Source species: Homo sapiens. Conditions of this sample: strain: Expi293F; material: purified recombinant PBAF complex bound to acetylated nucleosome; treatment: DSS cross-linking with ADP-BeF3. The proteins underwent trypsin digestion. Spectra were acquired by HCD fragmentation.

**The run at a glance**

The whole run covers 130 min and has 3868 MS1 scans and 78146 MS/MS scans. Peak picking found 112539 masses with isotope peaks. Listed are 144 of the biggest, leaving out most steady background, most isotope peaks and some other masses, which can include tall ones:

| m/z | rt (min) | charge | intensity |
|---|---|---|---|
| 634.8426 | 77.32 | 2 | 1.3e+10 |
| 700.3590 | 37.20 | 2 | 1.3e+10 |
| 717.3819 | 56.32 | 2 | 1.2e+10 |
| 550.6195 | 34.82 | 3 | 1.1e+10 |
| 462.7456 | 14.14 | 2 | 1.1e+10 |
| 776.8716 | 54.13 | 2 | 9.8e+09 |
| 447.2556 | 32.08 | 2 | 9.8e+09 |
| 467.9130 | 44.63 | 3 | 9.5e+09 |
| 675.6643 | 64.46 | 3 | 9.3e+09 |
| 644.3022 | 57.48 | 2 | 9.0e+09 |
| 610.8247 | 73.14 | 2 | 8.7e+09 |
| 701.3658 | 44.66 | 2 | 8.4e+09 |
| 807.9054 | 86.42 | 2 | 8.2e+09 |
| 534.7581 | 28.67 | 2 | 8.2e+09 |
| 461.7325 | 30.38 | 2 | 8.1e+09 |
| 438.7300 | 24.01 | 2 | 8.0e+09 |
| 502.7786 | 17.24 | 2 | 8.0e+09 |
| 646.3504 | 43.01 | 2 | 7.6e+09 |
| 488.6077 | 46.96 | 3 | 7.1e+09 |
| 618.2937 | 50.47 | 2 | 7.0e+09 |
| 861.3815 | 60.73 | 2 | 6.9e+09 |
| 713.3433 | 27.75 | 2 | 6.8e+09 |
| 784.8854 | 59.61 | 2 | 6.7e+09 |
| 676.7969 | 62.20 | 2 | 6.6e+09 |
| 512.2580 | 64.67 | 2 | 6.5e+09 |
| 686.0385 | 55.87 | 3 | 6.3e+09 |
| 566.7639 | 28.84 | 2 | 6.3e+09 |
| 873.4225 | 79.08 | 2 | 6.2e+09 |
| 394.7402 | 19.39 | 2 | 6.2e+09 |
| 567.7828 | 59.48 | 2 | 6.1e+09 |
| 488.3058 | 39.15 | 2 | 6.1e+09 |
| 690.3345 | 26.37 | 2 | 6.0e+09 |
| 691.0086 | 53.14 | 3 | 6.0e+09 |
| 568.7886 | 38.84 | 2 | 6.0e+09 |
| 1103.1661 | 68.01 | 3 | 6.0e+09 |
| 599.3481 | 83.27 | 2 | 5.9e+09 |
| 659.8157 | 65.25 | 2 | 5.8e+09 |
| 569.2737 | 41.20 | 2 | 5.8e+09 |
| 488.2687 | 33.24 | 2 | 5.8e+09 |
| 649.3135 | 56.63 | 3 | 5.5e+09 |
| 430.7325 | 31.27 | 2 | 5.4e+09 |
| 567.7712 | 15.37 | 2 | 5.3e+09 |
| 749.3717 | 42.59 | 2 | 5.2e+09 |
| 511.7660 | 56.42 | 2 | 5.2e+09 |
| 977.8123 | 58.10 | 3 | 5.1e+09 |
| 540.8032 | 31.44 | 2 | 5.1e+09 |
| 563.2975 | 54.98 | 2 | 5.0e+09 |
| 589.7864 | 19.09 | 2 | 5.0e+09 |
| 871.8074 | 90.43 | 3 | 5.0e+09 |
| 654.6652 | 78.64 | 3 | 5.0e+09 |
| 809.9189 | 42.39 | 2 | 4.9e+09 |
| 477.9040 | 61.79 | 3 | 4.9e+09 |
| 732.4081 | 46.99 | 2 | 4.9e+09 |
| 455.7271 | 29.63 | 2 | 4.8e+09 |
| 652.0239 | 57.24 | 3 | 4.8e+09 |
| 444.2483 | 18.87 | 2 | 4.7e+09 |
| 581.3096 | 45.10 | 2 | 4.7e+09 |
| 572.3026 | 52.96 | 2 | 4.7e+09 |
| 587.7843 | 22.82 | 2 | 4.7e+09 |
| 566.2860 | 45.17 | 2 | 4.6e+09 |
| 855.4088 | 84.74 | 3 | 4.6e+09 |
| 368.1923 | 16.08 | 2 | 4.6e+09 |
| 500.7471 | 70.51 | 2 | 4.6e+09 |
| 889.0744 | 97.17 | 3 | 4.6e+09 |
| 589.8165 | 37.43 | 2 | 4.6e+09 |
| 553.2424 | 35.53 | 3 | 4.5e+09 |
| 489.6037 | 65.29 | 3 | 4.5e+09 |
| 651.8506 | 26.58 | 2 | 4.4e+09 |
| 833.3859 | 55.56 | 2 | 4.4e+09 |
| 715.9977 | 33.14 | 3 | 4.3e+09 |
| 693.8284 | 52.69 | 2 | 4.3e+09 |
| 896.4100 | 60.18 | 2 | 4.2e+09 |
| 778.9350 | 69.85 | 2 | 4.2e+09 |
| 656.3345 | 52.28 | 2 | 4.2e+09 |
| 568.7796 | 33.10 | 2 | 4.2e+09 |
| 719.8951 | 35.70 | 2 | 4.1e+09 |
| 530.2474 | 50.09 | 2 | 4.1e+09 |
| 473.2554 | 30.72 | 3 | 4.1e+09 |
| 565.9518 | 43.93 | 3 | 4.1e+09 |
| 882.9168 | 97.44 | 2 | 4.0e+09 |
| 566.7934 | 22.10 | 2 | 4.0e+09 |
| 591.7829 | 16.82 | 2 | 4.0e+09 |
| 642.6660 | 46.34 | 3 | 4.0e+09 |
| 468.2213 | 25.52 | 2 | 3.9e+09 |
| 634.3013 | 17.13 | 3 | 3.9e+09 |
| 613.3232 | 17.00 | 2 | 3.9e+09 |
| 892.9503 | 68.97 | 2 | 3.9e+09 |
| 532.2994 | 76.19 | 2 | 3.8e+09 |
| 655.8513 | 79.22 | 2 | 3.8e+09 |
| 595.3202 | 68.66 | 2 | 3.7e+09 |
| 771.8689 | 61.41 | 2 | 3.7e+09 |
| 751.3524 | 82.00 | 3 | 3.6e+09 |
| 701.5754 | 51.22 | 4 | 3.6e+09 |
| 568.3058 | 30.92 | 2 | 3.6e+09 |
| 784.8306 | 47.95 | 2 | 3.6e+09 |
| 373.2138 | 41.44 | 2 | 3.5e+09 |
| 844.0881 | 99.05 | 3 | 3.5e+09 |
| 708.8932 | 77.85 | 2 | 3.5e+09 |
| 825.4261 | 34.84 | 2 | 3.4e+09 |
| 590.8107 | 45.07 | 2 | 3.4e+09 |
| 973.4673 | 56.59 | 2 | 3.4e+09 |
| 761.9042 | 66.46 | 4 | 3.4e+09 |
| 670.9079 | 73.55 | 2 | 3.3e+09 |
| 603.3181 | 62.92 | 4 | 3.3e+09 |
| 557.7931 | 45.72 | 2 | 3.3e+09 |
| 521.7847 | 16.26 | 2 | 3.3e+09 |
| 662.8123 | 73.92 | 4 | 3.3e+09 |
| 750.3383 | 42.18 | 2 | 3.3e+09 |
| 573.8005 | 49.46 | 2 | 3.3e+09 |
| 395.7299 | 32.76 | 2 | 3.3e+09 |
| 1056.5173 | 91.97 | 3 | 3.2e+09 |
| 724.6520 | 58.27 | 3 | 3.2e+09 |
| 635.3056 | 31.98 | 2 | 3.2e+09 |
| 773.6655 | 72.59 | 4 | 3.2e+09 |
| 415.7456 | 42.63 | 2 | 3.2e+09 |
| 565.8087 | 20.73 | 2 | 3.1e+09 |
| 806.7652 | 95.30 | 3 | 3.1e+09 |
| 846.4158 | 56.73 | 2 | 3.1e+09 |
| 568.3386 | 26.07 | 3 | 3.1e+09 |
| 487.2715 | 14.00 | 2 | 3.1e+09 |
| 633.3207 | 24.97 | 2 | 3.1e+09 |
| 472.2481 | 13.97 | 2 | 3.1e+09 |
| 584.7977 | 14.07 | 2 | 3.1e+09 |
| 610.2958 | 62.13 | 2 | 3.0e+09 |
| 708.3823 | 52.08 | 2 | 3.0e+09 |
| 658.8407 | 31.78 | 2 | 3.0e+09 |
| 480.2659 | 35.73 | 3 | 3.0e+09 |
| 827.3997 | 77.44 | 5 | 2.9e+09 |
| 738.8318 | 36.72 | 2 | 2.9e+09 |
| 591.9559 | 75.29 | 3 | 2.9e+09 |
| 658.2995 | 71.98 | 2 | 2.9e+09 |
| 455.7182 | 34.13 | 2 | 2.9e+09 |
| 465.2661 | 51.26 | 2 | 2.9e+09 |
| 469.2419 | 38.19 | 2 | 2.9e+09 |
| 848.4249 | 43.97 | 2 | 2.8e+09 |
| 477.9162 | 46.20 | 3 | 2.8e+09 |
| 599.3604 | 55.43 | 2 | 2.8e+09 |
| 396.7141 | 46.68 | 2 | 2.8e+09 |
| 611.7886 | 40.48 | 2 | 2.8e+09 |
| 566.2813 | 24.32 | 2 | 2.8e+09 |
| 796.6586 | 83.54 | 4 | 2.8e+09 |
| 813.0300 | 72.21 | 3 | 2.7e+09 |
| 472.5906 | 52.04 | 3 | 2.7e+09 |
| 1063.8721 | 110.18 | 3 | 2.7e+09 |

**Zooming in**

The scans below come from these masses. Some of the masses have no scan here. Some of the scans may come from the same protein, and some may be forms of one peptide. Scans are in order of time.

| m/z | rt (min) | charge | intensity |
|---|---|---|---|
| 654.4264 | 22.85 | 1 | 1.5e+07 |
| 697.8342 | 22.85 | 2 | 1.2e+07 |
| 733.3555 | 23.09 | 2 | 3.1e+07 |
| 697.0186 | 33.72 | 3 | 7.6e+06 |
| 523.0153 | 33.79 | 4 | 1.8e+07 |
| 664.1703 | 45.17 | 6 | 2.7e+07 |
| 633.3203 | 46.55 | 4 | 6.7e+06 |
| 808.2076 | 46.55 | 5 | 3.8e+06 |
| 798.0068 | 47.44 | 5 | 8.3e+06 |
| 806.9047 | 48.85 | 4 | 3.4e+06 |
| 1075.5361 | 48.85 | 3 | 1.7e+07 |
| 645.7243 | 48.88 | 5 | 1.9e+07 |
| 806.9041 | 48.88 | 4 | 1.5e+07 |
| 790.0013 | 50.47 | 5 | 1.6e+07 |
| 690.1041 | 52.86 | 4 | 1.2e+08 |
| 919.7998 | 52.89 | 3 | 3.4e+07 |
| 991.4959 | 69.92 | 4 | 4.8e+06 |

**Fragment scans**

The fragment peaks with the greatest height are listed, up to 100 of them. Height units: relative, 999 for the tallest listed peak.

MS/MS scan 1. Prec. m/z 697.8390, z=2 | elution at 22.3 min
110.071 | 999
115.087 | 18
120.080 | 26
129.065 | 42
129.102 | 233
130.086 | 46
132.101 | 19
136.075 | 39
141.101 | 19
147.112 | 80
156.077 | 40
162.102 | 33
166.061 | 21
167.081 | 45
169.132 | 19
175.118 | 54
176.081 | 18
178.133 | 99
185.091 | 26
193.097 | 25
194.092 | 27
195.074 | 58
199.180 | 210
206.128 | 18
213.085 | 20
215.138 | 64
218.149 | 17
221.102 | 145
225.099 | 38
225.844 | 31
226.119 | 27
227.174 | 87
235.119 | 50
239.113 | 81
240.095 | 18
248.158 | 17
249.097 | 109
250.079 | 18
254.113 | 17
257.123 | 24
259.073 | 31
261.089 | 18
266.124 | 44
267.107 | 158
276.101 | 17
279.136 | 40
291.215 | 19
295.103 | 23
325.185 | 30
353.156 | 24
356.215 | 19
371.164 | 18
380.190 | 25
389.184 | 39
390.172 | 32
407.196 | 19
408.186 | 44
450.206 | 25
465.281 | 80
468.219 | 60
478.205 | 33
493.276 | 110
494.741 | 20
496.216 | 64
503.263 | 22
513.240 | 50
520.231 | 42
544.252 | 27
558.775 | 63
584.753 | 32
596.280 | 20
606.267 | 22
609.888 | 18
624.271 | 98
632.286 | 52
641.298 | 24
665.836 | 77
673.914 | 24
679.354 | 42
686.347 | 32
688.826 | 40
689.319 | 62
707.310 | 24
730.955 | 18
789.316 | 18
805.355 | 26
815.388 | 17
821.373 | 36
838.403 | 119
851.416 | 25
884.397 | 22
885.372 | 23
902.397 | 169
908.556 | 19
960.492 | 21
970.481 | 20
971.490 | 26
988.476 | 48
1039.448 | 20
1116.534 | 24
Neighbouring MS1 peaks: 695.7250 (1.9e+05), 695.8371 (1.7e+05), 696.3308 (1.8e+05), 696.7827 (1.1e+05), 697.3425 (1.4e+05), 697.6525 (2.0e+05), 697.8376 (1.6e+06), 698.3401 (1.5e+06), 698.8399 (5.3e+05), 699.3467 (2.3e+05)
Proposed peptides:
- LIEHPSSSHQM[Oxidation]L	99%
From: AT-rich interactive domain-containing protein 2 (ARID2, Q68CP9)
Ion assignments: imm. H = 110.071, y1 = 132.101, int PS-H2O = 167.081, int PS = 185.091, a2 = 199.180, y2-CH4SO = 215.138, int SH = 225.099, b2 = 227.174, int HP = 235.119, int EH-CO = 239.113, int EH-H2O = 249.097, int HQ = 266.124, int EH = 267.107, int QM[Oxidation] = 276.101, y2 = 279.136, int SHQ = 353.156, b3 = 356.215, int IEH = 380.190, y3-H2O = 389.184, y3-NH3 = 390.172, y3 = 407.196, a4 = 465.281, b4 = 493.276, b9 2+ = 494.741, y9 2+ = 520.231, y4 = 544.252, b10 2+ = 558.775, y10 2+ = 584.753, int PSSSHQ = 624.271, b11 2+ = 632.286, y11 2+ = 641.298, precursor-CH4SO 2+ = 665.836, precursor-H2O 2+ = 688.826, precursor-NH3 2+ = 689.319, y7 = 805.355, y8-CH4SO = 838.403, b8 = 851.416, y8-H2O = 884.397, y8-NH3 = 885.372, y8 = 902.397, b9-H2O = 970.481, b9 = 988.476, y9 = 1039.448, b10 = 1116.534

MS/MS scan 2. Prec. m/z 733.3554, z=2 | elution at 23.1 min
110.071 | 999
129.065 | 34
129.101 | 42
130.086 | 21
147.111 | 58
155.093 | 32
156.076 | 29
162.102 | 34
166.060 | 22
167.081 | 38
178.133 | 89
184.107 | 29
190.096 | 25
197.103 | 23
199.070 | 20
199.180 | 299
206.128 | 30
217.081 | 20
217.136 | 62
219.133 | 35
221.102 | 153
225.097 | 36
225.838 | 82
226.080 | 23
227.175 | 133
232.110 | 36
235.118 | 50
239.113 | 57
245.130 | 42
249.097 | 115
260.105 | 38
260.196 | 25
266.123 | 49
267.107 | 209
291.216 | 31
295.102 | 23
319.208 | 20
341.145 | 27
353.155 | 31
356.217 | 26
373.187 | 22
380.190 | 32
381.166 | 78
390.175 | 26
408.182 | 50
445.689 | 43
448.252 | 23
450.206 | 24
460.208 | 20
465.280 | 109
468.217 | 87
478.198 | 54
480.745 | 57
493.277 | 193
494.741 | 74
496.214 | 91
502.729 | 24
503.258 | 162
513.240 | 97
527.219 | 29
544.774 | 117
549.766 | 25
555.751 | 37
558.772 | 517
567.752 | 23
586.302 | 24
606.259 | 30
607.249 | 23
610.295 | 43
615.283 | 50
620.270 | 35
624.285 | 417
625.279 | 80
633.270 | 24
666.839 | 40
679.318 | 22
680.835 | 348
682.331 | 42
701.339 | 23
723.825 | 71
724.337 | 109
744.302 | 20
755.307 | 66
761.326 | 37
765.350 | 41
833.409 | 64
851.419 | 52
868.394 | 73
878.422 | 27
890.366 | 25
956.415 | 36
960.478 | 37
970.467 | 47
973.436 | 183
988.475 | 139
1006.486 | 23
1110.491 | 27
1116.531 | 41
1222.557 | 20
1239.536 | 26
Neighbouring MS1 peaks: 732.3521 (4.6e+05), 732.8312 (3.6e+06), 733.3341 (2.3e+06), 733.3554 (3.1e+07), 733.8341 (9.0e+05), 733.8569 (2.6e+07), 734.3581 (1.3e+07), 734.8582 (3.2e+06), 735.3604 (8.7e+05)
Relative to scan 1, this peptide measures about 71.03 Da heavier. Shared peaks include that scan's b2, b3, b4, b8, b9, b9 2+, b10 and b10 2+. Shifted by that mass, divided by the ion's charge: that scan's y4 to 615.283 (y5 here), y8 to 973.436 (y9 here), y9 to 1110.491 (y10 here), y9 2+ to 555.751 (y10 2+ here), y10 2+ to 620.270 (y11 2+ here).
Proposed peptides:
- LIEHPSSSHQMLS	99%
From: AT-rich interactive domain-containing protein 2 (ARID2, Q68CP9)
Ion assignments: imm. H = 110.071, int SH-CO = 197.103, a2 = 199.180, int ML-CO = 217.136, y2 = 219.133, int SH = 225.097, b2 = 227.175, int QM-CO = 232.110, int HP = 235.118, int EH-CO = 239.113, int ML = 245.130, int EH-H2O = 249.097, int QM = 260.105, int HQ = 266.123, int EH = 267.107, int SHQ = 353.155, b3 = 356.217, int QML = 373.187, int IEH = 380.190, a4 = 465.280, b4 = 493.277, b9 2+ = 494.741, int PSSSH = 496.214, b10-H2O 2+ = 549.766, y10 2+ = 555.751, b10 2+ = 558.772, y5 = 615.283, y11 2+ = 620.270, b11 2+ = 624.285, b12 2+ = 680.835, b8-H2O = 833.409, b8 = 851.419, y9-NH3 = 956.415, a9 = 960.478, b9-H2O = 970.467, y9 = 973.436, b9 = 988.475, y10 = 1110.491, b10 = 1116.531, y11 = 1239.536

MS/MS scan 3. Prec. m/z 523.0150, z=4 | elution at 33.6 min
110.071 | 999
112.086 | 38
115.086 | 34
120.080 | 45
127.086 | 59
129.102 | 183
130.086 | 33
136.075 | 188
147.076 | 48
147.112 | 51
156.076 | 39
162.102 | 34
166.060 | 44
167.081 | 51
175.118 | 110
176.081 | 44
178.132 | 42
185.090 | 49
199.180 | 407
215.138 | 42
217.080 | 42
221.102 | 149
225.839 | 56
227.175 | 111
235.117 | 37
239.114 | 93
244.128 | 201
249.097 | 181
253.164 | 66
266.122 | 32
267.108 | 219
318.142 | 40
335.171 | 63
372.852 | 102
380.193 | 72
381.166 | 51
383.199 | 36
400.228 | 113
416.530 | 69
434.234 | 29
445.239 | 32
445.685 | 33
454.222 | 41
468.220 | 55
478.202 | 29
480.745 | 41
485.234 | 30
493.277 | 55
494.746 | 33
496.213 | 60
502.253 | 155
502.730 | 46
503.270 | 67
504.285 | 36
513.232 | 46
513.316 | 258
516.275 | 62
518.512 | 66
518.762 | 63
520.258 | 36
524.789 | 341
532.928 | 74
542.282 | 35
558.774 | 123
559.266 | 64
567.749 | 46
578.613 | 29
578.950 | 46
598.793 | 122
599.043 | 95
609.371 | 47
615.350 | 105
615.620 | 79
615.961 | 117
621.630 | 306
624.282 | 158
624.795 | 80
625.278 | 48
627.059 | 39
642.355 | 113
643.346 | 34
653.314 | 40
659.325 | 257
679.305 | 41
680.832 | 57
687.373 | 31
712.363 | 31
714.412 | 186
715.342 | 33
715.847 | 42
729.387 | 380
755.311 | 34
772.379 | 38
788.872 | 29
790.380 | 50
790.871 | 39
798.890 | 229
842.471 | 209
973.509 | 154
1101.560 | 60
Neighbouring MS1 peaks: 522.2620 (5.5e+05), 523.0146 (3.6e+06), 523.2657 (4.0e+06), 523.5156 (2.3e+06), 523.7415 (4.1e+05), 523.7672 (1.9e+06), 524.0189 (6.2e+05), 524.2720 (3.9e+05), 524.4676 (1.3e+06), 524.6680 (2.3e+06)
Against scan 2, this peptide measures about 623.33 Da heavier. Shared peaks include that scan's b2, b4, b9 2+, b10 2+ and b12 2+. Shifted by that mass: that scan's y2 to 842.471 (y7 here).
Proposed peptides:
- LIEHPSSSHQMLSEIRPQ	99%
From: AT-rich interactive domain-containing protein 2 (ARID2, Q68CP9)
Ion assignments: imm. H = 110.071, imm. R-NH3 = 112.086, y1 = 147.076, int PS-H2O = 167.081, int PS = 185.090, a2 = 199.180, int SE = 217.080, b2 = 227.175, int HP = 235.117, int EH-CO = 239.114, y2 = 244.128, int EH-H2O = 249.097, int HQ = 266.122, int EH = 267.108, b10 3+ = 372.852, int IEH = 380.193, y3-NH3 = 383.199, y3 = 400.228, b11 3+ = 416.530, b12 3+ = 454.222, b4 = 493.277, b9 2+ = 494.746, int PSSSH = 496.213, y4 = 513.316, precursor-H2O 4+ = 518.512, precursor-NH3 4+ = 518.762, y14 3+ = 532.928, y9-H2O 2+ = 542.282, b10 2+ = 558.774, y15 3+ = 578.613, y15 3+ M+1 = 578.950, y16 3+ = 621.630, y5 = 642.355, y17 3+ = 659.325, b12 2+ = 680.832, y6-NH3 = 712.363, b13-H2O 2+ = 715.342, b13-H2O 2+ M+1 = 715.847, y6 = 729.387, b14 2+ = 788.872, y14-NH3 2+ = 790.380, y14 2+ = 798.890, y7 = 842.471, y8 = 973.509, y9 = 1101.560

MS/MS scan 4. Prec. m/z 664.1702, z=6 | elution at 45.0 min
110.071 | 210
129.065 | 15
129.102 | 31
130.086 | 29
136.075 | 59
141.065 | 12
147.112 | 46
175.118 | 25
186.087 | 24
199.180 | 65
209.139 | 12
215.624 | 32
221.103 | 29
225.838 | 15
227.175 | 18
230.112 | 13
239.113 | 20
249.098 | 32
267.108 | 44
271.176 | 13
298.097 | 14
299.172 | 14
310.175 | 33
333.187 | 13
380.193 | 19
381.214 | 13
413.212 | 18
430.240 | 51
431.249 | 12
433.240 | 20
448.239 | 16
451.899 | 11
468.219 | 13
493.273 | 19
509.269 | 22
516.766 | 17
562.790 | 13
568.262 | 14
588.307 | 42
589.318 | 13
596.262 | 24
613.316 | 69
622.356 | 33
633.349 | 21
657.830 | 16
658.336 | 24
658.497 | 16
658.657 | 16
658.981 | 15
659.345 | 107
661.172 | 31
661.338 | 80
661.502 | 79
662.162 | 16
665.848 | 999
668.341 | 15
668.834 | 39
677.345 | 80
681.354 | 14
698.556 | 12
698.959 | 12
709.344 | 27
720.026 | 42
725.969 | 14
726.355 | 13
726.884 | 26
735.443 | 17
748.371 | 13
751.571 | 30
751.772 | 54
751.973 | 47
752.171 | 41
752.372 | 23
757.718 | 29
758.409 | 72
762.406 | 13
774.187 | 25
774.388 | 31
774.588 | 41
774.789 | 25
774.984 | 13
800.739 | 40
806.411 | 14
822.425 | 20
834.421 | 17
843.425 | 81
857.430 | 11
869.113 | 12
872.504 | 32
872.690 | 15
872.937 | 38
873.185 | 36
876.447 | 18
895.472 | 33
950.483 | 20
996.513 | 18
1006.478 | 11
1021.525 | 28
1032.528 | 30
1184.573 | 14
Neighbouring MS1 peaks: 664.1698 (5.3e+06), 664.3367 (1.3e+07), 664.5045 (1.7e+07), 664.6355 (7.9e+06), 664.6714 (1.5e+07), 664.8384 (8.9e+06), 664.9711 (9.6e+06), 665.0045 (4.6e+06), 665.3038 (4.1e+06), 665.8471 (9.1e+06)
Proposed peptides:
- LIEHPSSSHQM[Oxidation]LSEIRPQAIEQVQTQTHVASAPASR	90%
From: AT-rich interactive domain-containing protein 2 (ARID2, Q68CP9)
Ion assignments: imm. H = 110.071, y1 = 175.118, a2 = 199.180, y4 2+ = 215.624, b2 = 227.175, int ASA = 230.112, y3 = 333.187, int IEH = 380.193, y4-NH3 = 413.212, y4 = 430.240, y9 2+ = 448.239, y13 3+ = 451.899, int TQTH = 468.219, b4 = 493.273, y11 2+ = 562.790, y6 = 588.307, y12 2+ = 613.316, y7 = 659.345, precursor-H2O 6+ = 661.172, precursor-NH3 6+ = 661.338, precursor-NH3 6+ M+1 = 661.502, y13-H2O 2+ = 668.341, y13-NH3 2+ = 668.834, y13 2+ = 677.345, b19 3+ = 720.026, y14 2+ = 726.884, b20 3+ = 757.718, y8 = 758.409, b21 3+ = 800.739, b22 3+ = 843.425, b23 3+ = 876.447, y9 = 895.472, y10 = 996.513

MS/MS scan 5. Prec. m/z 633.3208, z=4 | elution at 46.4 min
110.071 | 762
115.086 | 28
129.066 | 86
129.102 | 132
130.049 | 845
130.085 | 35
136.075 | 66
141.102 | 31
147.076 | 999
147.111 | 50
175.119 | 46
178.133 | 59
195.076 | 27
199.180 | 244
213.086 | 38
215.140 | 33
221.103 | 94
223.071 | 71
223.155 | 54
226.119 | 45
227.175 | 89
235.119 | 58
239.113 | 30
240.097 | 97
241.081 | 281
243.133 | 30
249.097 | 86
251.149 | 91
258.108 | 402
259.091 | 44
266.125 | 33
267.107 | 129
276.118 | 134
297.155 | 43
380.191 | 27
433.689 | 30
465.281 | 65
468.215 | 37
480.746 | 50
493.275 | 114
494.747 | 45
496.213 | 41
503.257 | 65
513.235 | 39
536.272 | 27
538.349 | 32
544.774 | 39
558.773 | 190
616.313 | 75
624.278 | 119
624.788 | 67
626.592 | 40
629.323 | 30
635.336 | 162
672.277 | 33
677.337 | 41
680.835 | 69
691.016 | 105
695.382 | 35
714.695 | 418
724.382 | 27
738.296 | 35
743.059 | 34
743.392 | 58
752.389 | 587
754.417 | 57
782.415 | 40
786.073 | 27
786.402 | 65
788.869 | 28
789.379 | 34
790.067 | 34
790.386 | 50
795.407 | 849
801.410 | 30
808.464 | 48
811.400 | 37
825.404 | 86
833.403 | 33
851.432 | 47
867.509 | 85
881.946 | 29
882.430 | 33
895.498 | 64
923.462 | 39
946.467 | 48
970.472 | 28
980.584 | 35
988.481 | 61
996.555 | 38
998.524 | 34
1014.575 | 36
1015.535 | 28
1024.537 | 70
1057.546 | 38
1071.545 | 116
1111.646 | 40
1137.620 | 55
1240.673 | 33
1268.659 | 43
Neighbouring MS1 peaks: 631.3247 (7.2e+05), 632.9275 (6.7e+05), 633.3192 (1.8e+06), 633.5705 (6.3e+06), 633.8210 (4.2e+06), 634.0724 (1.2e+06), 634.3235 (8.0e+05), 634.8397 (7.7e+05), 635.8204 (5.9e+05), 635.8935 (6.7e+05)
Compared with scan 3, this peptide measures about 441.22 Da heavier. Recurring here: scan 3's b2, b4, b9 2+, b10 2+, b12 2+, b14 2+ and y1.
Proposed peptides:
- LIEHPSSSHQMLSEIRPQAIEQ	99%
From: AT-rich interactive domain-containing protein 2 (ARID2, Q68CP9)
Ion assignments: imm. H = 110.071, y1-H2O = 129.066, y1-NH3 = 130.049, y1 = 147.076, a2 = 199.180, int IE-CO = 215.140, int PQ = 226.119, b2 = 227.175, int HP = 235.119, int EH-CO = 239.113, int IE = 243.133, int EH-H2O = 249.097, y2-H2O = 258.108, y2-NH3 = 259.091, int HQ = 266.125, int EH = 267.107, y2 = 276.118, int PQA = 297.155, int IEH = 380.191, a4 = 465.281, b4 = 493.275, b9 2+ = 494.747, int PSSSH = 496.213, b10 2+ = 558.773, b12 2+ = 680.835, b18 3+ = 691.016, b19 3+ = 714.695, b20 3+ = 752.389, b14 2+ = 788.869, b21 3+ = 795.407, b16 2+ = 923.462, b9-H2O = 970.472, b9 = 988.481, b19 2+ = 1071.545

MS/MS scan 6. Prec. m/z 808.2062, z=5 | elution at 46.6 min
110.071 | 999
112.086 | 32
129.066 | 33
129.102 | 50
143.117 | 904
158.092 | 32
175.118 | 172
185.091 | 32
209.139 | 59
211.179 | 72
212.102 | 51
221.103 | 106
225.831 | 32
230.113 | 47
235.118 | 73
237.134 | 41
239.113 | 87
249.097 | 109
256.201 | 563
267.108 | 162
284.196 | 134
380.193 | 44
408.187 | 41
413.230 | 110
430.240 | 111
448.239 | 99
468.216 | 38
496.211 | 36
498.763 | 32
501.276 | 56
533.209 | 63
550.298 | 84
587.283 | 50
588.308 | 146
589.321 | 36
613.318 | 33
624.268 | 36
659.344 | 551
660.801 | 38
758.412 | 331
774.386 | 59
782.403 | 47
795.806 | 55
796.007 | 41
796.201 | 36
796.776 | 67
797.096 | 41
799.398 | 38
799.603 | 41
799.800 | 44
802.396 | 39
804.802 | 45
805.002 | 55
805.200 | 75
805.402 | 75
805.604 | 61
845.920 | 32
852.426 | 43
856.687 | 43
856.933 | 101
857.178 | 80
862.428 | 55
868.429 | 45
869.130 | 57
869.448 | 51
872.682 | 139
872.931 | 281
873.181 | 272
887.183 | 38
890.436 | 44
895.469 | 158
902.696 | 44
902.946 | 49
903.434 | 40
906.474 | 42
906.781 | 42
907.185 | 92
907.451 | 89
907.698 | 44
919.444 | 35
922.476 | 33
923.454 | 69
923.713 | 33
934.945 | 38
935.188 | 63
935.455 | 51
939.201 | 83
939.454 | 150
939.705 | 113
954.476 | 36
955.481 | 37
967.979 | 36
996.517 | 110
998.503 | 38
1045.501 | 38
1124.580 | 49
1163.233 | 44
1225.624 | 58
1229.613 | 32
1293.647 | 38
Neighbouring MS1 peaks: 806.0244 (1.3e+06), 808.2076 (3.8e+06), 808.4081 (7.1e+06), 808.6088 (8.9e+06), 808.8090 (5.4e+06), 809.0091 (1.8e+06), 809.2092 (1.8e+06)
Proposed peptides:
- [Carbamidomethyl]-LIEHPSSSHQM[Oxidation]LSEIRPQAIEQVQTQTHVASAPASR	35%
From: AT-rich interactive domain-containing protein 2 (ARID2, Q68CP9), if the peptide is right
Ion assignments: imm. H = 110.071, imm. R-NH3 = 112.086, a1 = 143.117, y1-NH3 = 158.092, y1 = 175.118, int PS = 185.091, int HV-CO = 209.139, int QT-H2O = 212.102, int TH-H2O = 221.103, int QT = 230.113, int HP = 235.118, int HV = 237.134, int TH = 239.113, int EH-H2O = 249.097, a2 = 256.201, int EH = 267.108, b2 = 284.196, int IEH = 380.193, y4 = 430.240, y9 2+ = 448.239, int TQTH = 468.216, int PSSSH = 496.211, y10 2+ = 498.763, y5 = 501.276, b4 = 550.298, b10 2+ = 587.283, y6 = 588.308, y12 2+ = 613.318, int PSSSHQ = 624.268, y7 = 659.344, b11 2+ = 660.801, y8 = 758.412, precursor-NH3 5+ = 804.802, precursor-NH3 5+ M+1 = 805.002, precursor-NH3 5+ M+2 = 805.200, precursor-NH3 5+ M+3 = 805.402, b22 3+ = 862.428, b8-H2O = 890.436, y9 = 895.469, y25 3+ = 906.474, y10 = 996.517, b9 = 1045.501, y11 = 1124.580, y12 = 1225.624

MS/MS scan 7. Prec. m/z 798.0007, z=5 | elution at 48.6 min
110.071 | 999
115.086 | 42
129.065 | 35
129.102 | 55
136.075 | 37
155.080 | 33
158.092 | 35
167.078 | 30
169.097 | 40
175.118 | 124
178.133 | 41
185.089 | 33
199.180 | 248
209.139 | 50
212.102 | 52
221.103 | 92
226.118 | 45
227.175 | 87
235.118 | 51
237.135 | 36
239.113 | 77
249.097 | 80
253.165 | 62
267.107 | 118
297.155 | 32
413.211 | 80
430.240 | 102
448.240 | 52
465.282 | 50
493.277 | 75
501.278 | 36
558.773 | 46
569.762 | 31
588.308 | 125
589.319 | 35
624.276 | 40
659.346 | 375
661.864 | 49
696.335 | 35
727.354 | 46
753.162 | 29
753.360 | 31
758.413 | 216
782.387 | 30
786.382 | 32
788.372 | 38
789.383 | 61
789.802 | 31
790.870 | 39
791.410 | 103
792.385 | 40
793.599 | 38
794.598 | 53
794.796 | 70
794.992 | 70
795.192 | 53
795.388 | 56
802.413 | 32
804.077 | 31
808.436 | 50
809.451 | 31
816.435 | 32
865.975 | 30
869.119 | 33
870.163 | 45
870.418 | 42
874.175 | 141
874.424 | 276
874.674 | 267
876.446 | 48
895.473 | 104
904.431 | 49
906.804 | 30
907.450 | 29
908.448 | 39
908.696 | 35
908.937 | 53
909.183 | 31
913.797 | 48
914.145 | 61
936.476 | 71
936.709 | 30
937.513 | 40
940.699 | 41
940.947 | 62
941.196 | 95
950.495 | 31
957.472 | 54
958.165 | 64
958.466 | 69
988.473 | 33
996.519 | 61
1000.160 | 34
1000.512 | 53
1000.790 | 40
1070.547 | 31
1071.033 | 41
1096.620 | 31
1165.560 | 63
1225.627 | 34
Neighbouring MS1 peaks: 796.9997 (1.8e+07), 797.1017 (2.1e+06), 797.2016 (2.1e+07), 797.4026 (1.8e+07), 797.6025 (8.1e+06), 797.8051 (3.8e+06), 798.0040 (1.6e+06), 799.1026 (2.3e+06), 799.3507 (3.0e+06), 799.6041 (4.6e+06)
Proposed peptides:
- LIEHPSSSHQMLSEIRPQAIEQVQTQTHVASAPASR with a sodium ion in place of a proton (+21.982 Da); the site is not settled	40%
From: AT-rich interactive domain-containing protein 2 (ARID2, Q68CP9), if the peptide is right
Ion assignments: imm. H = 110.071, y1-NH3 = 158.092, int AP = 169.097, y1 = 175.118, int PS = 185.089, a2 = 199.180, int HV-CO = 209.139, int TH-H2O = 221.103, int PQ = 226.118, b2 = 227.175, int HP = 235.118, int HV = 237.135, int TH = 239.113, int EH-H2O = 249.097, int EH = 267.107, int PQA = 297.155, y4-NH3 = 413.211, y4 = 430.240, y9 2+ = 448.240, a4 = 465.282, b4 = 493.277, y5 = 501.278, b10 2+ = 558.773, y6 = 588.308, int PSSSHQ = 624.276, y7 = 659.346, y8 = 758.413, y15-NH3 2+ = 782.387, precursor-NH3 5+ = 794.598, precursor-NH3 5+ M+1 = 794.796, precursor-NH3 5+ M+2 = 794.992, precursor-NH3 5+ M+3 = 795.192, y22 3+ = 804.077, y9 = 895.473, y25 3+ = 913.797, y26 3+ = 957.472, y18 2+ = 958.466, b9 = 988.473, y10 = 996.519, y27 3+ = 1000.160, y20 2+ = 1071.033, y12 = 1225.627

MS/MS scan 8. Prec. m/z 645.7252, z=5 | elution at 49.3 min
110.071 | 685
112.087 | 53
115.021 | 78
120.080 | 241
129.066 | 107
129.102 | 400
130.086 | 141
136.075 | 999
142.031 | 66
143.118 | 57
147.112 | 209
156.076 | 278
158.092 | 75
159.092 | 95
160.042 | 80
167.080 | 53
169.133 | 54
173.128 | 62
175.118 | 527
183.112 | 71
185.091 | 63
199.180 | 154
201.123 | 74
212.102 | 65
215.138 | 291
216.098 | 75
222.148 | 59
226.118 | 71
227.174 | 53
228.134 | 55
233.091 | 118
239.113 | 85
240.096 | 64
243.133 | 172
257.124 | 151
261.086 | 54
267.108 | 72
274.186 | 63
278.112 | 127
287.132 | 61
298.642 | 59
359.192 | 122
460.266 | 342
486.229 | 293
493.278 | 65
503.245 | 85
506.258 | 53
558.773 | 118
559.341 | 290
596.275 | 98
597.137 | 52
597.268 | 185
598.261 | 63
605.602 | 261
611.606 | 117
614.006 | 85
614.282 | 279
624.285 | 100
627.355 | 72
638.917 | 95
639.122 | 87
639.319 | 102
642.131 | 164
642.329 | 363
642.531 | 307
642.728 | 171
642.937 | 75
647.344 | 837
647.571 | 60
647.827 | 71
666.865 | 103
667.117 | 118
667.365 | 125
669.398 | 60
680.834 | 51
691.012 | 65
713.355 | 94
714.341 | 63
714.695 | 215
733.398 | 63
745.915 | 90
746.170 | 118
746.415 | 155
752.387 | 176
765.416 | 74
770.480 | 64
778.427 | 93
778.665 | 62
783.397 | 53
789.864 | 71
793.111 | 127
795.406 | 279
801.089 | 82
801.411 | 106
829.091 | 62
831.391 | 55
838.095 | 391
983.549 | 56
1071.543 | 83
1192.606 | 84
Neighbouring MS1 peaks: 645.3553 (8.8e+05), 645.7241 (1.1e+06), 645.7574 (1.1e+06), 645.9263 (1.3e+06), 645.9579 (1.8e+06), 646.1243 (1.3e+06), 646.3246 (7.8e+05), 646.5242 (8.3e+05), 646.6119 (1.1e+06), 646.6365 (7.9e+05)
Compared with scan 5, this peptide measures about 694.34 Da heavier. Shared peaks include scan 5's b4, b10 2+, b12 2+, b18 3+, b19 2+, b19 3+, b20 3+ and b21 3+.
Proposed peptides:
- LIEHPSSSHQMLSEIRPQAIEQVQTQTH	99%
From: AT-rich interactive domain-containing protein 2 (ARID2, Q68CP9)
Ion assignments: imm. H = 110.071, imm. R-NH3 = 112.087, y2 2+ = 129.066, y1 = 156.076, a2 = 199.180, b2 = 227.174, y2-H2O = 239.113, y2 = 257.124, y5-H2O 2+ = 298.642, y4 = 486.229, b4 = 493.278, b10 2+ = 558.773, y5-H2O = 596.275, y5-NH3 = 597.268, y5 = 614.282, b11 2+ = 624.285, precursor-H2O 5+ = 642.131, precursor-NH3 5+ = 642.329, precursor-NH3 5+ M+1 = 642.531, precursor-NH3 5+ M+2 = 642.728, b12 2+ = 680.834, b18 3+ = 691.012, y6 = 713.355, b19 3+ = 714.695, b20 3+ = 752.387, b21 3+ = 795.406, b22 3+ = 838.095, b19 2+ = 1071.543, b21 2+ = 1192.606

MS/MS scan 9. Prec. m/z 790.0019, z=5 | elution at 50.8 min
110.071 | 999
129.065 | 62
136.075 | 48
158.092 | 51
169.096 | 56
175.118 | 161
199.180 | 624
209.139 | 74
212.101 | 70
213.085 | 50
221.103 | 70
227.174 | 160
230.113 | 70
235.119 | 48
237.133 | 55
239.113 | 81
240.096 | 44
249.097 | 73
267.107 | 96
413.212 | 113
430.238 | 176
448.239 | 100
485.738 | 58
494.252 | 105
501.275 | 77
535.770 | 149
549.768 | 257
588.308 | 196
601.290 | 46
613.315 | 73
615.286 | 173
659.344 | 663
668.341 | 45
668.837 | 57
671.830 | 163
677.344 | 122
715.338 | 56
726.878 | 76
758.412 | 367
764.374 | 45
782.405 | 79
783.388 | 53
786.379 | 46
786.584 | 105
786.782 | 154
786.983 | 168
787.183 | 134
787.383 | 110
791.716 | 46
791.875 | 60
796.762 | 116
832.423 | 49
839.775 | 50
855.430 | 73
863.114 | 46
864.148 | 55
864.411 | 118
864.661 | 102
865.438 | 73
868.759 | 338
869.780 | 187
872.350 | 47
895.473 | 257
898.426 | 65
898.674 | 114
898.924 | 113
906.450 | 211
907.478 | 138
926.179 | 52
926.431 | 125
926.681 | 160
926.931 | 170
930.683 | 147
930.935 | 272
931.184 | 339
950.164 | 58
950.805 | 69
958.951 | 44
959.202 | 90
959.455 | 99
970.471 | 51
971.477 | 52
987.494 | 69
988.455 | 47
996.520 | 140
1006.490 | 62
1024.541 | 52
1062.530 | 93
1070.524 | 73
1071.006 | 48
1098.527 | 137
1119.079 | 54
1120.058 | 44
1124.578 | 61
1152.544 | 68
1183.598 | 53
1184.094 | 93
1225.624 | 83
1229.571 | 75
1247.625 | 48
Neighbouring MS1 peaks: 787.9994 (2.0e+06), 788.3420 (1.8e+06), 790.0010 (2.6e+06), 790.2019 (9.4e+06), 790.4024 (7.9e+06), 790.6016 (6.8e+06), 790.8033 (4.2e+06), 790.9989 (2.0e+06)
Proposed peptides:
- LIEHPS[Dehydrated]SSHQMLSEIRPQAIEQVQTQTHVASAPASR	25%
- LIEHPSS[Dehydrated]SHQMLSEIRPQAIEQVQTQTHVASAPASR	25%
- LIEHPSSS[Dehydrated]HQMLSEIRPQAIEQVQTQTHVASAPASR	25%
- LIE[Dehydrated]HPSSSHQMLSEIRPQAIEQVQTQTHVASAPASR	15%
The doubt is over which residue is modified.
From: AT-rich interactive domain-containing protein 2 (ARID2, Q68CP9)
Ion assignments, assuming the first: imm. H = 110.071, y1-NH3 = 158.092, int AP = 169.096, y1 = 175.118, a2 = 199.180, int HV-CO = 209.139, int QT-H2O = 212.101, int TH-H2O = 221.103, b2 = 227.174, int QT = 230.113, int HP = 235.119, int HV = 237.133, int TH = 239.113, int EH-H2O = 249.097, int EH = 267.107, y4-NH3 = 413.212, y4 = 430.238, y9 2+ = 448.239, b9 2+ = 485.738, y5 = 501.275, b10 2+ = 549.768, y6 = 588.308, y12 2+ = 613.315, b11 2+ = 615.286, b6 = 659.344, y13-H2O 2+ = 668.341, y13-NH3 2+ = 668.837, b12 2+ = 671.830, y13 2+ = 677.344, y14 2+ = 726.878, y8 = 758.412, y22 3+ = 796.762, y23 3+ = 839.775, y16 2+ = 855.430, y9 = 895.473, y26 3+ = 950.164, b9 = 970.471, b9 M+1 = 971.477, y10 = 996.520, b19 2+ = 1062.530, b10 = 1098.527, b20 2+ = 1119.079, y11 = 1124.578, b21 2+ = 1183.598, b21 2+ M+1 = 1184.094, y12 = 1225.624, b11 = 1229.571, b22 2+ = 1247.625

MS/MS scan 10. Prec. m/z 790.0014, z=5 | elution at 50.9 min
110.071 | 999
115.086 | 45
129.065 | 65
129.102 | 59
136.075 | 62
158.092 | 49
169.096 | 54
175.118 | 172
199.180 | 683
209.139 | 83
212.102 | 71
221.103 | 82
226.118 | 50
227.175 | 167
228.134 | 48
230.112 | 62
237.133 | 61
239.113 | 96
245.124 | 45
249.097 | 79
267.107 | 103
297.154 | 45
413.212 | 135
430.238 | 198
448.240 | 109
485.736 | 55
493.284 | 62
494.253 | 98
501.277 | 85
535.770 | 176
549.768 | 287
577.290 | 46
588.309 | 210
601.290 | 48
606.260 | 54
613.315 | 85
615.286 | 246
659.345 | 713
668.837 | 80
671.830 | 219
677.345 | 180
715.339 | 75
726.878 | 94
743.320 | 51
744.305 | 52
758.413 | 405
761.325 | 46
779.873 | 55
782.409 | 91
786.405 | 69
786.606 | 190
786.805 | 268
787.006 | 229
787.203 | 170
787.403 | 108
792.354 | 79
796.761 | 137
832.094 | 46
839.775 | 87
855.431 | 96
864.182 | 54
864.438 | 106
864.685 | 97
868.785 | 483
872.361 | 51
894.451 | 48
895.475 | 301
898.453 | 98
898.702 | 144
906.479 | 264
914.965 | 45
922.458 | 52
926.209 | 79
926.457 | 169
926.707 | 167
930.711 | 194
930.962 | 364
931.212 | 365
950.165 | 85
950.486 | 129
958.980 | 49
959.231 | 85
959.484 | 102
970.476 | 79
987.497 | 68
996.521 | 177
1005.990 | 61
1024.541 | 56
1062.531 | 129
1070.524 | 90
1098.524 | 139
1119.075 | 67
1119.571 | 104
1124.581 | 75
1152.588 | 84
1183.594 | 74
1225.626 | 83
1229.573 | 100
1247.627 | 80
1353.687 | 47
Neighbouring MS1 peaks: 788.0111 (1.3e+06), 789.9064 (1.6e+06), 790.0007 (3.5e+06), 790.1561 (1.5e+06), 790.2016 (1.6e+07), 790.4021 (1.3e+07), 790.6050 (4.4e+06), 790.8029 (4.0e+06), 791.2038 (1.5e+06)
Proposed peptides:
- LIEHPS[Dehydrated]SSHQMLSEIRPQAIEQVQTQTHVASAPASR	25%
- LIEHPSS[Dehydrated]SHQMLSEIRPQAIEQVQTQTHVASAPASR	25%
- LIEHPSSS[Dehydrated]HQMLSEIRPQAIEQVQTQTHVASAPASR	25%
- LIE[Dehydrated]HPSSSHQMLSEIRPQAIEQVQTQTHVASAPASR	5%
The doubt is over which residue is modified.
From: AT-rich interactive domain-containing protein 2 (ARID2, Q68CP9)
Ion assignments, assuming the first: imm. H = 110.071, y1-NH3 = 158.092, int AP = 169.096, y1 = 175.118, a2 = 199.180, int HV-CO = 209.139, int QT-H2O = 212.102, int TH-H2O = 221.103, int PQ = 226.118, b2 = 227.175, int QV = 228.134, int QT = 230.112, int HV = 237.133, int TH = 239.113, y2-NH3 = 245.124, int EH-H2O = 249.097, int EH = 267.107, int PQA = 297.154, y4-NH3 = 413.212, y4 = 430.238, y9 2+ = 448.240, b9 2+ = 485.736, y5 = 501.277, b10 2+ = 549.768, y6 = 588.309, int PS[Dehydrated]SSHQ = 606.260, y12 2+ = 613.315, b11 2+ = 615.286, b6 = 659.345, y13-NH3 2+ = 668.837, b12 2+ = 671.830, y13 2+ = 677.345, b13 2+ = 715.339, y14 2+ = 726.878, y8 = 758.413, b14 2+ = 779.873, precursor-H2O 5+ = 786.405, precursor-NH3 5+ = 786.606, precursor-NH3 5+ M+1 = 786.805, precursor-NH3 5+ M+2 = 787.006, precursor-NH3 5+ M+3 = 787.203, y22 3+ = 796.761, b22 3+ = 832.094, y23 3+ = 839.775, y16 2+ = 855.431, y24 3+ = 868.785, y9 = 895.475, y25 3+ = 906.479, y26 3+ = 950.165, b9 = 970.476, y10 = 996.521, b19 2+ = 1062.531, b10 = 1098.524, b20 2+ = 1119.075, y31 3+ = 1119.571, y11 = 1124.581, b21 2+ = 1183.594, y12 = 1225.626, b11 = 1229.573, b22 2+ = 1247.627, y13 = 1353.687

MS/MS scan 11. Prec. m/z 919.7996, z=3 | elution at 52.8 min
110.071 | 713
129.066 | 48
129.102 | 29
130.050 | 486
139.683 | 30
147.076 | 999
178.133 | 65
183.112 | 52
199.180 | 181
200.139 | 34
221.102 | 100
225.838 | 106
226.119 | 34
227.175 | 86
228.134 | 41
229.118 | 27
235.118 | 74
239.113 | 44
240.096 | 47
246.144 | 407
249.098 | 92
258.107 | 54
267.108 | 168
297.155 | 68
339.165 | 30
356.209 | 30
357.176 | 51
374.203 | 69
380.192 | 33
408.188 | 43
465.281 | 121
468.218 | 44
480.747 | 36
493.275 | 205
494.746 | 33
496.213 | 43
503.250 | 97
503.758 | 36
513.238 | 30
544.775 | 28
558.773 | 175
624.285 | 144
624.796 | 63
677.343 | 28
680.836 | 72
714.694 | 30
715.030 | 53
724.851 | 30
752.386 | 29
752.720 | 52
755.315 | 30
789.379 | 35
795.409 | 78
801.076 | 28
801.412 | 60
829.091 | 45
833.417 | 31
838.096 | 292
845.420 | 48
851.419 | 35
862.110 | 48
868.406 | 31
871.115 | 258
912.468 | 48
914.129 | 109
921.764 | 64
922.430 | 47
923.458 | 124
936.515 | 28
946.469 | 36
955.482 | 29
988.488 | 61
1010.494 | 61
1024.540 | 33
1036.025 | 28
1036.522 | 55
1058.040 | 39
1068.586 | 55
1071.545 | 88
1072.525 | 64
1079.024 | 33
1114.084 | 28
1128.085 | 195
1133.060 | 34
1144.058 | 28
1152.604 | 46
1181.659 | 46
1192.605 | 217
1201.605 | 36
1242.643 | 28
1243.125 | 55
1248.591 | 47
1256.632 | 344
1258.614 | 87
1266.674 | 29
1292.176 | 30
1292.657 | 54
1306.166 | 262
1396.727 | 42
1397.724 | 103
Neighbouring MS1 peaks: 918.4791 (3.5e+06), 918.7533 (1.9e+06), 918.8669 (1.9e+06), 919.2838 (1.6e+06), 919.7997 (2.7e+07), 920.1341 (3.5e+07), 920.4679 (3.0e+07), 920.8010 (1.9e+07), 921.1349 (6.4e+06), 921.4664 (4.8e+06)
Compared with scan 5, the neutral mass is about 227.12 Da heavier. Shared peaks include that scan's b4, b9, b9 2+, b10 2+, b12 2+, b16 2+, b19 2+ and y1. Moved by the same mass: that scan's y2 to 503.250 (y4 here).
Proposed peptides:
- LIEHPSSSHQMLSEIRPQAIEQVQ	99%
From: AT-rich interactive domain-containing protein 2 (ARID2, Q68CP9)
Ion assignments: imm. H = 110.071, y1-H2O = 129.066, y1-NH3 = 130.050, y1 = 147.076, a2 = 199.180, int PQ = 226.119, b2 = 227.175, y2-H2O = 228.134, y2-NH3 = 229.118, int HP = 235.118, int EH-CO = 239.113, int EQ-H2O = 240.096, y2 = 246.144, int EH-H2O = 249.098, int EQ = 258.107, int EH = 267.108, int PQA = 297.155, y3-NH3 = 357.176, y3 = 374.203, int IEH = 380.192, a4 = 465.281, b4 = 493.275, b9 2+ = 494.746, int PSSSH = 496.213, y4 = 503.250, b10 2+ = 558.773, b11 2+ = 624.285, b12 2+ = 680.836, b8-H2O = 833.417, b15 2+ = 845.420, b8 = 851.419, y8 = 912.468, precursor-NH3 3+ = 914.129, b16 2+ = 923.458, b9 = 988.488, b18 2+ = 1036.025, b18 2+ M+1 = 1036.522, y9 = 1068.586, b19 2+ = 1071.545, b20 2+ = 1128.085, y20 2+ = 1133.060, y10 = 1181.659, b21 2+ = 1192.605, y21 2+ = 1201.605, b22 2+ = 1256.632, b23 2+ = 1306.166, y12 = 1397.724

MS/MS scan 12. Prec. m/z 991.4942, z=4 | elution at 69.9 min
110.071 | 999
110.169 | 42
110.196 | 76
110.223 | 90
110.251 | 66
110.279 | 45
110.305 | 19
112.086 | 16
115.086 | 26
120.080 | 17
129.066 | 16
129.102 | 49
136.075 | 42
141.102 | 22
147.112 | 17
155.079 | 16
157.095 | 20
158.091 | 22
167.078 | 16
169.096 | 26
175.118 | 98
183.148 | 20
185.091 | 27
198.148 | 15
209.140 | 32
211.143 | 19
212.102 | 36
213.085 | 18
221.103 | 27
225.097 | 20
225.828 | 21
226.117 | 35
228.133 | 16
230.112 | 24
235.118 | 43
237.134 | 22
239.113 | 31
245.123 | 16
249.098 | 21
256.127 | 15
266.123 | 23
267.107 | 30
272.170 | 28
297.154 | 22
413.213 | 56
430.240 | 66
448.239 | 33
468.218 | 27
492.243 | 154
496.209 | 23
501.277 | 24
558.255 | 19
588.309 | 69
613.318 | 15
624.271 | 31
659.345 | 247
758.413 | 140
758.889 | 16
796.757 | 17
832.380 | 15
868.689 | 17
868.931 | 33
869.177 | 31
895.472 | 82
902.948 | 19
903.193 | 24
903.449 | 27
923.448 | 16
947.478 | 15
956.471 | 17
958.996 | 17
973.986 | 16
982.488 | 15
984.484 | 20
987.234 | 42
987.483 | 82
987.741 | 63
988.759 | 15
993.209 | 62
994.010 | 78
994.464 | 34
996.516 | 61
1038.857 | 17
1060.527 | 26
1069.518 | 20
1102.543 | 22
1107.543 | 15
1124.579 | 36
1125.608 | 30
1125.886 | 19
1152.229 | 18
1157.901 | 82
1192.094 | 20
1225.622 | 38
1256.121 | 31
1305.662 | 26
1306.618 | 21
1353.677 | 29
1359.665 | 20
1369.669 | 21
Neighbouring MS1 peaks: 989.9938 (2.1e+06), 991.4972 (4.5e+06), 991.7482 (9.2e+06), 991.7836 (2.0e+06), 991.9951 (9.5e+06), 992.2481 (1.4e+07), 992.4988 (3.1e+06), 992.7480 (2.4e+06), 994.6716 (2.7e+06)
Proposed peptides:
- LIEHPSSSHQ[Ammonia-loss]M[Oxidation]LSEIRPQAIEQVQTQTHVASAPASR	15%
- LIEHPSSSHQM[Oxidation]LSEIRPQ[Ammonia-loss]AIEQVQTQTHVASAPASR	15%
- LIEHPSSSHQM[Oxidation]LSEIRPQAIEQ[Ammonia-loss]VQTQTHVASAPASR	5%
The doubt is over which residue is modified.
From: AT-rich interactive domain-containing protein 2 (ARID2, Q68CP9), if the peptide is right
Ion assignments, assuming the first: imm. H = 110.071, imm. R-NH3 = 112.086, int AP-CO = 141.102, int PS-CO = 157.095, y1-NH3 = 158.091, int AP = 169.096, y1 = 175.118, int PS = 185.091, int HV-CO = 209.140, int QT-H2O = 212.102, int HQ[Ammonia-loss]-CO = 221.103, int SH = 225.097, int PQ = 226.117, int QV = 228.133, int QT = 230.112, int HP = 235.118, int HV = 237.134, int TH = 239.113, y2-NH3 = 245.123, int HQ[Ammonia-loss] = 249.098, int SAP = 256.127, int EH = 267.107, int PQA = 297.154, y4-NH3 = 413.213, y4 = 430.240, y9 2+ = 448.239, int TQTH = 468.218, y5 = 501.277, y6 = 588.309, y12 2+ = 613.318, y7 = 659.345, y8 = 758.413, y22 3+ = 796.757, y9 = 895.472, y17-NH3 2+ = 903.449, y18 2+ = 947.478, precursor-NH3 4+ = 987.234, precursor-NH3 4+ M+1 = 987.483, precursor-NH3 4+ M+2 = 987.741, y10 = 996.516, y11-NH3 = 1107.543, y11 = 1124.579, b30 3+ = 1125.886, b21 2+ = 1192.094, y12 = 1225.622, b22 2+ = 1256.121, b23 2+ = 1305.662, y13 = 1353.677, b24 2+ = 1369.669

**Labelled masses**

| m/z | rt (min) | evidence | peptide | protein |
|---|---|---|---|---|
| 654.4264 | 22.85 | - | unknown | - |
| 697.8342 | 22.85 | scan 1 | LIEHPSSSHQM[Oxidation]L | ARID2 |
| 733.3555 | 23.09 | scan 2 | LIEHPSSSHQMLS | ARID2 |
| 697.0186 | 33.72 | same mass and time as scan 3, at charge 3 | LIEHPSSSHQMLSEIRPQ | ARID2 |
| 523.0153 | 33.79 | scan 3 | LIEHPSSSHQMLSEIRPQ | ARID2 |
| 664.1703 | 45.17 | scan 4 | LIEHPSSSHQM[Oxidation]LSEIRPQAIEQVQTQTHVASAPASR | ARID2 |
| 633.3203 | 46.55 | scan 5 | LIEHPSSSHQMLSEIRPQAIEQ | ARID2 |
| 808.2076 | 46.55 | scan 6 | [Carbamidomethyl]-LIEHPSSSHQM[Oxidation]LSEIRPQAIEQVQTQTHVASAPASR (only a guess) | ARID2, if the peptide is right |
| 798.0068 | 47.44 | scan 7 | LIEHPSSSHQMLSEIRPQAIEQVQTQTHVASAPASR + a sodium ion in place of a proton (+21.982 Da) (site open) (only a guess) | ARID2, if the peptide is right |
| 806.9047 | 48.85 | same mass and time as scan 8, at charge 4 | LIEHPSSSHQMLSEIRPQAIEQVQTQTH | ARID2 |
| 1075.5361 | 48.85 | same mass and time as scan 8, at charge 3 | LIEHPSSSHQMLSEIRPQAIEQVQTQTH | ARID2 |
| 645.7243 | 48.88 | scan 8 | LIEHPSSSHQMLSEIRPQAIEQVQTQTH | ARID2 |
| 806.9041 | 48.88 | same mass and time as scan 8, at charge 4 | LIEHPSSSHQMLSEIRPQAIEQVQTQTH | ARID2 |
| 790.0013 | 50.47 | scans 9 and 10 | LIEHPS[Dehydrated]SSHQMLSEIRPQAIEQVQTQTHVASAPASR (site uncertain) | ARID2 |
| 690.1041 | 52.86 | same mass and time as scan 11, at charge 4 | LIEHPSSSHQMLSEIRPQAIEQVQ | ARID2 |
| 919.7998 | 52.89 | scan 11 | LIEHPSSSHQMLSEIRPQAIEQVQ | ARID2 |
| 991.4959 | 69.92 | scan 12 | LIEHPSSSHQ[Ammonia-loss]M[Oxidation]LSEIRPQAIEQVQTQTHVASAPASR (only a guess) | ARID2, if the peptide is right |

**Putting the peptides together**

- Scans 1, 2, 3, 4, 5, 8, 9, 10 and 11: 7 peptides of AT-rich interactive domain-containing protein 2 (ARID2, Q68CP9). These scans cover residues 467-502 of its 1835 residues. Scans 6, 7 and 12 may belong here too.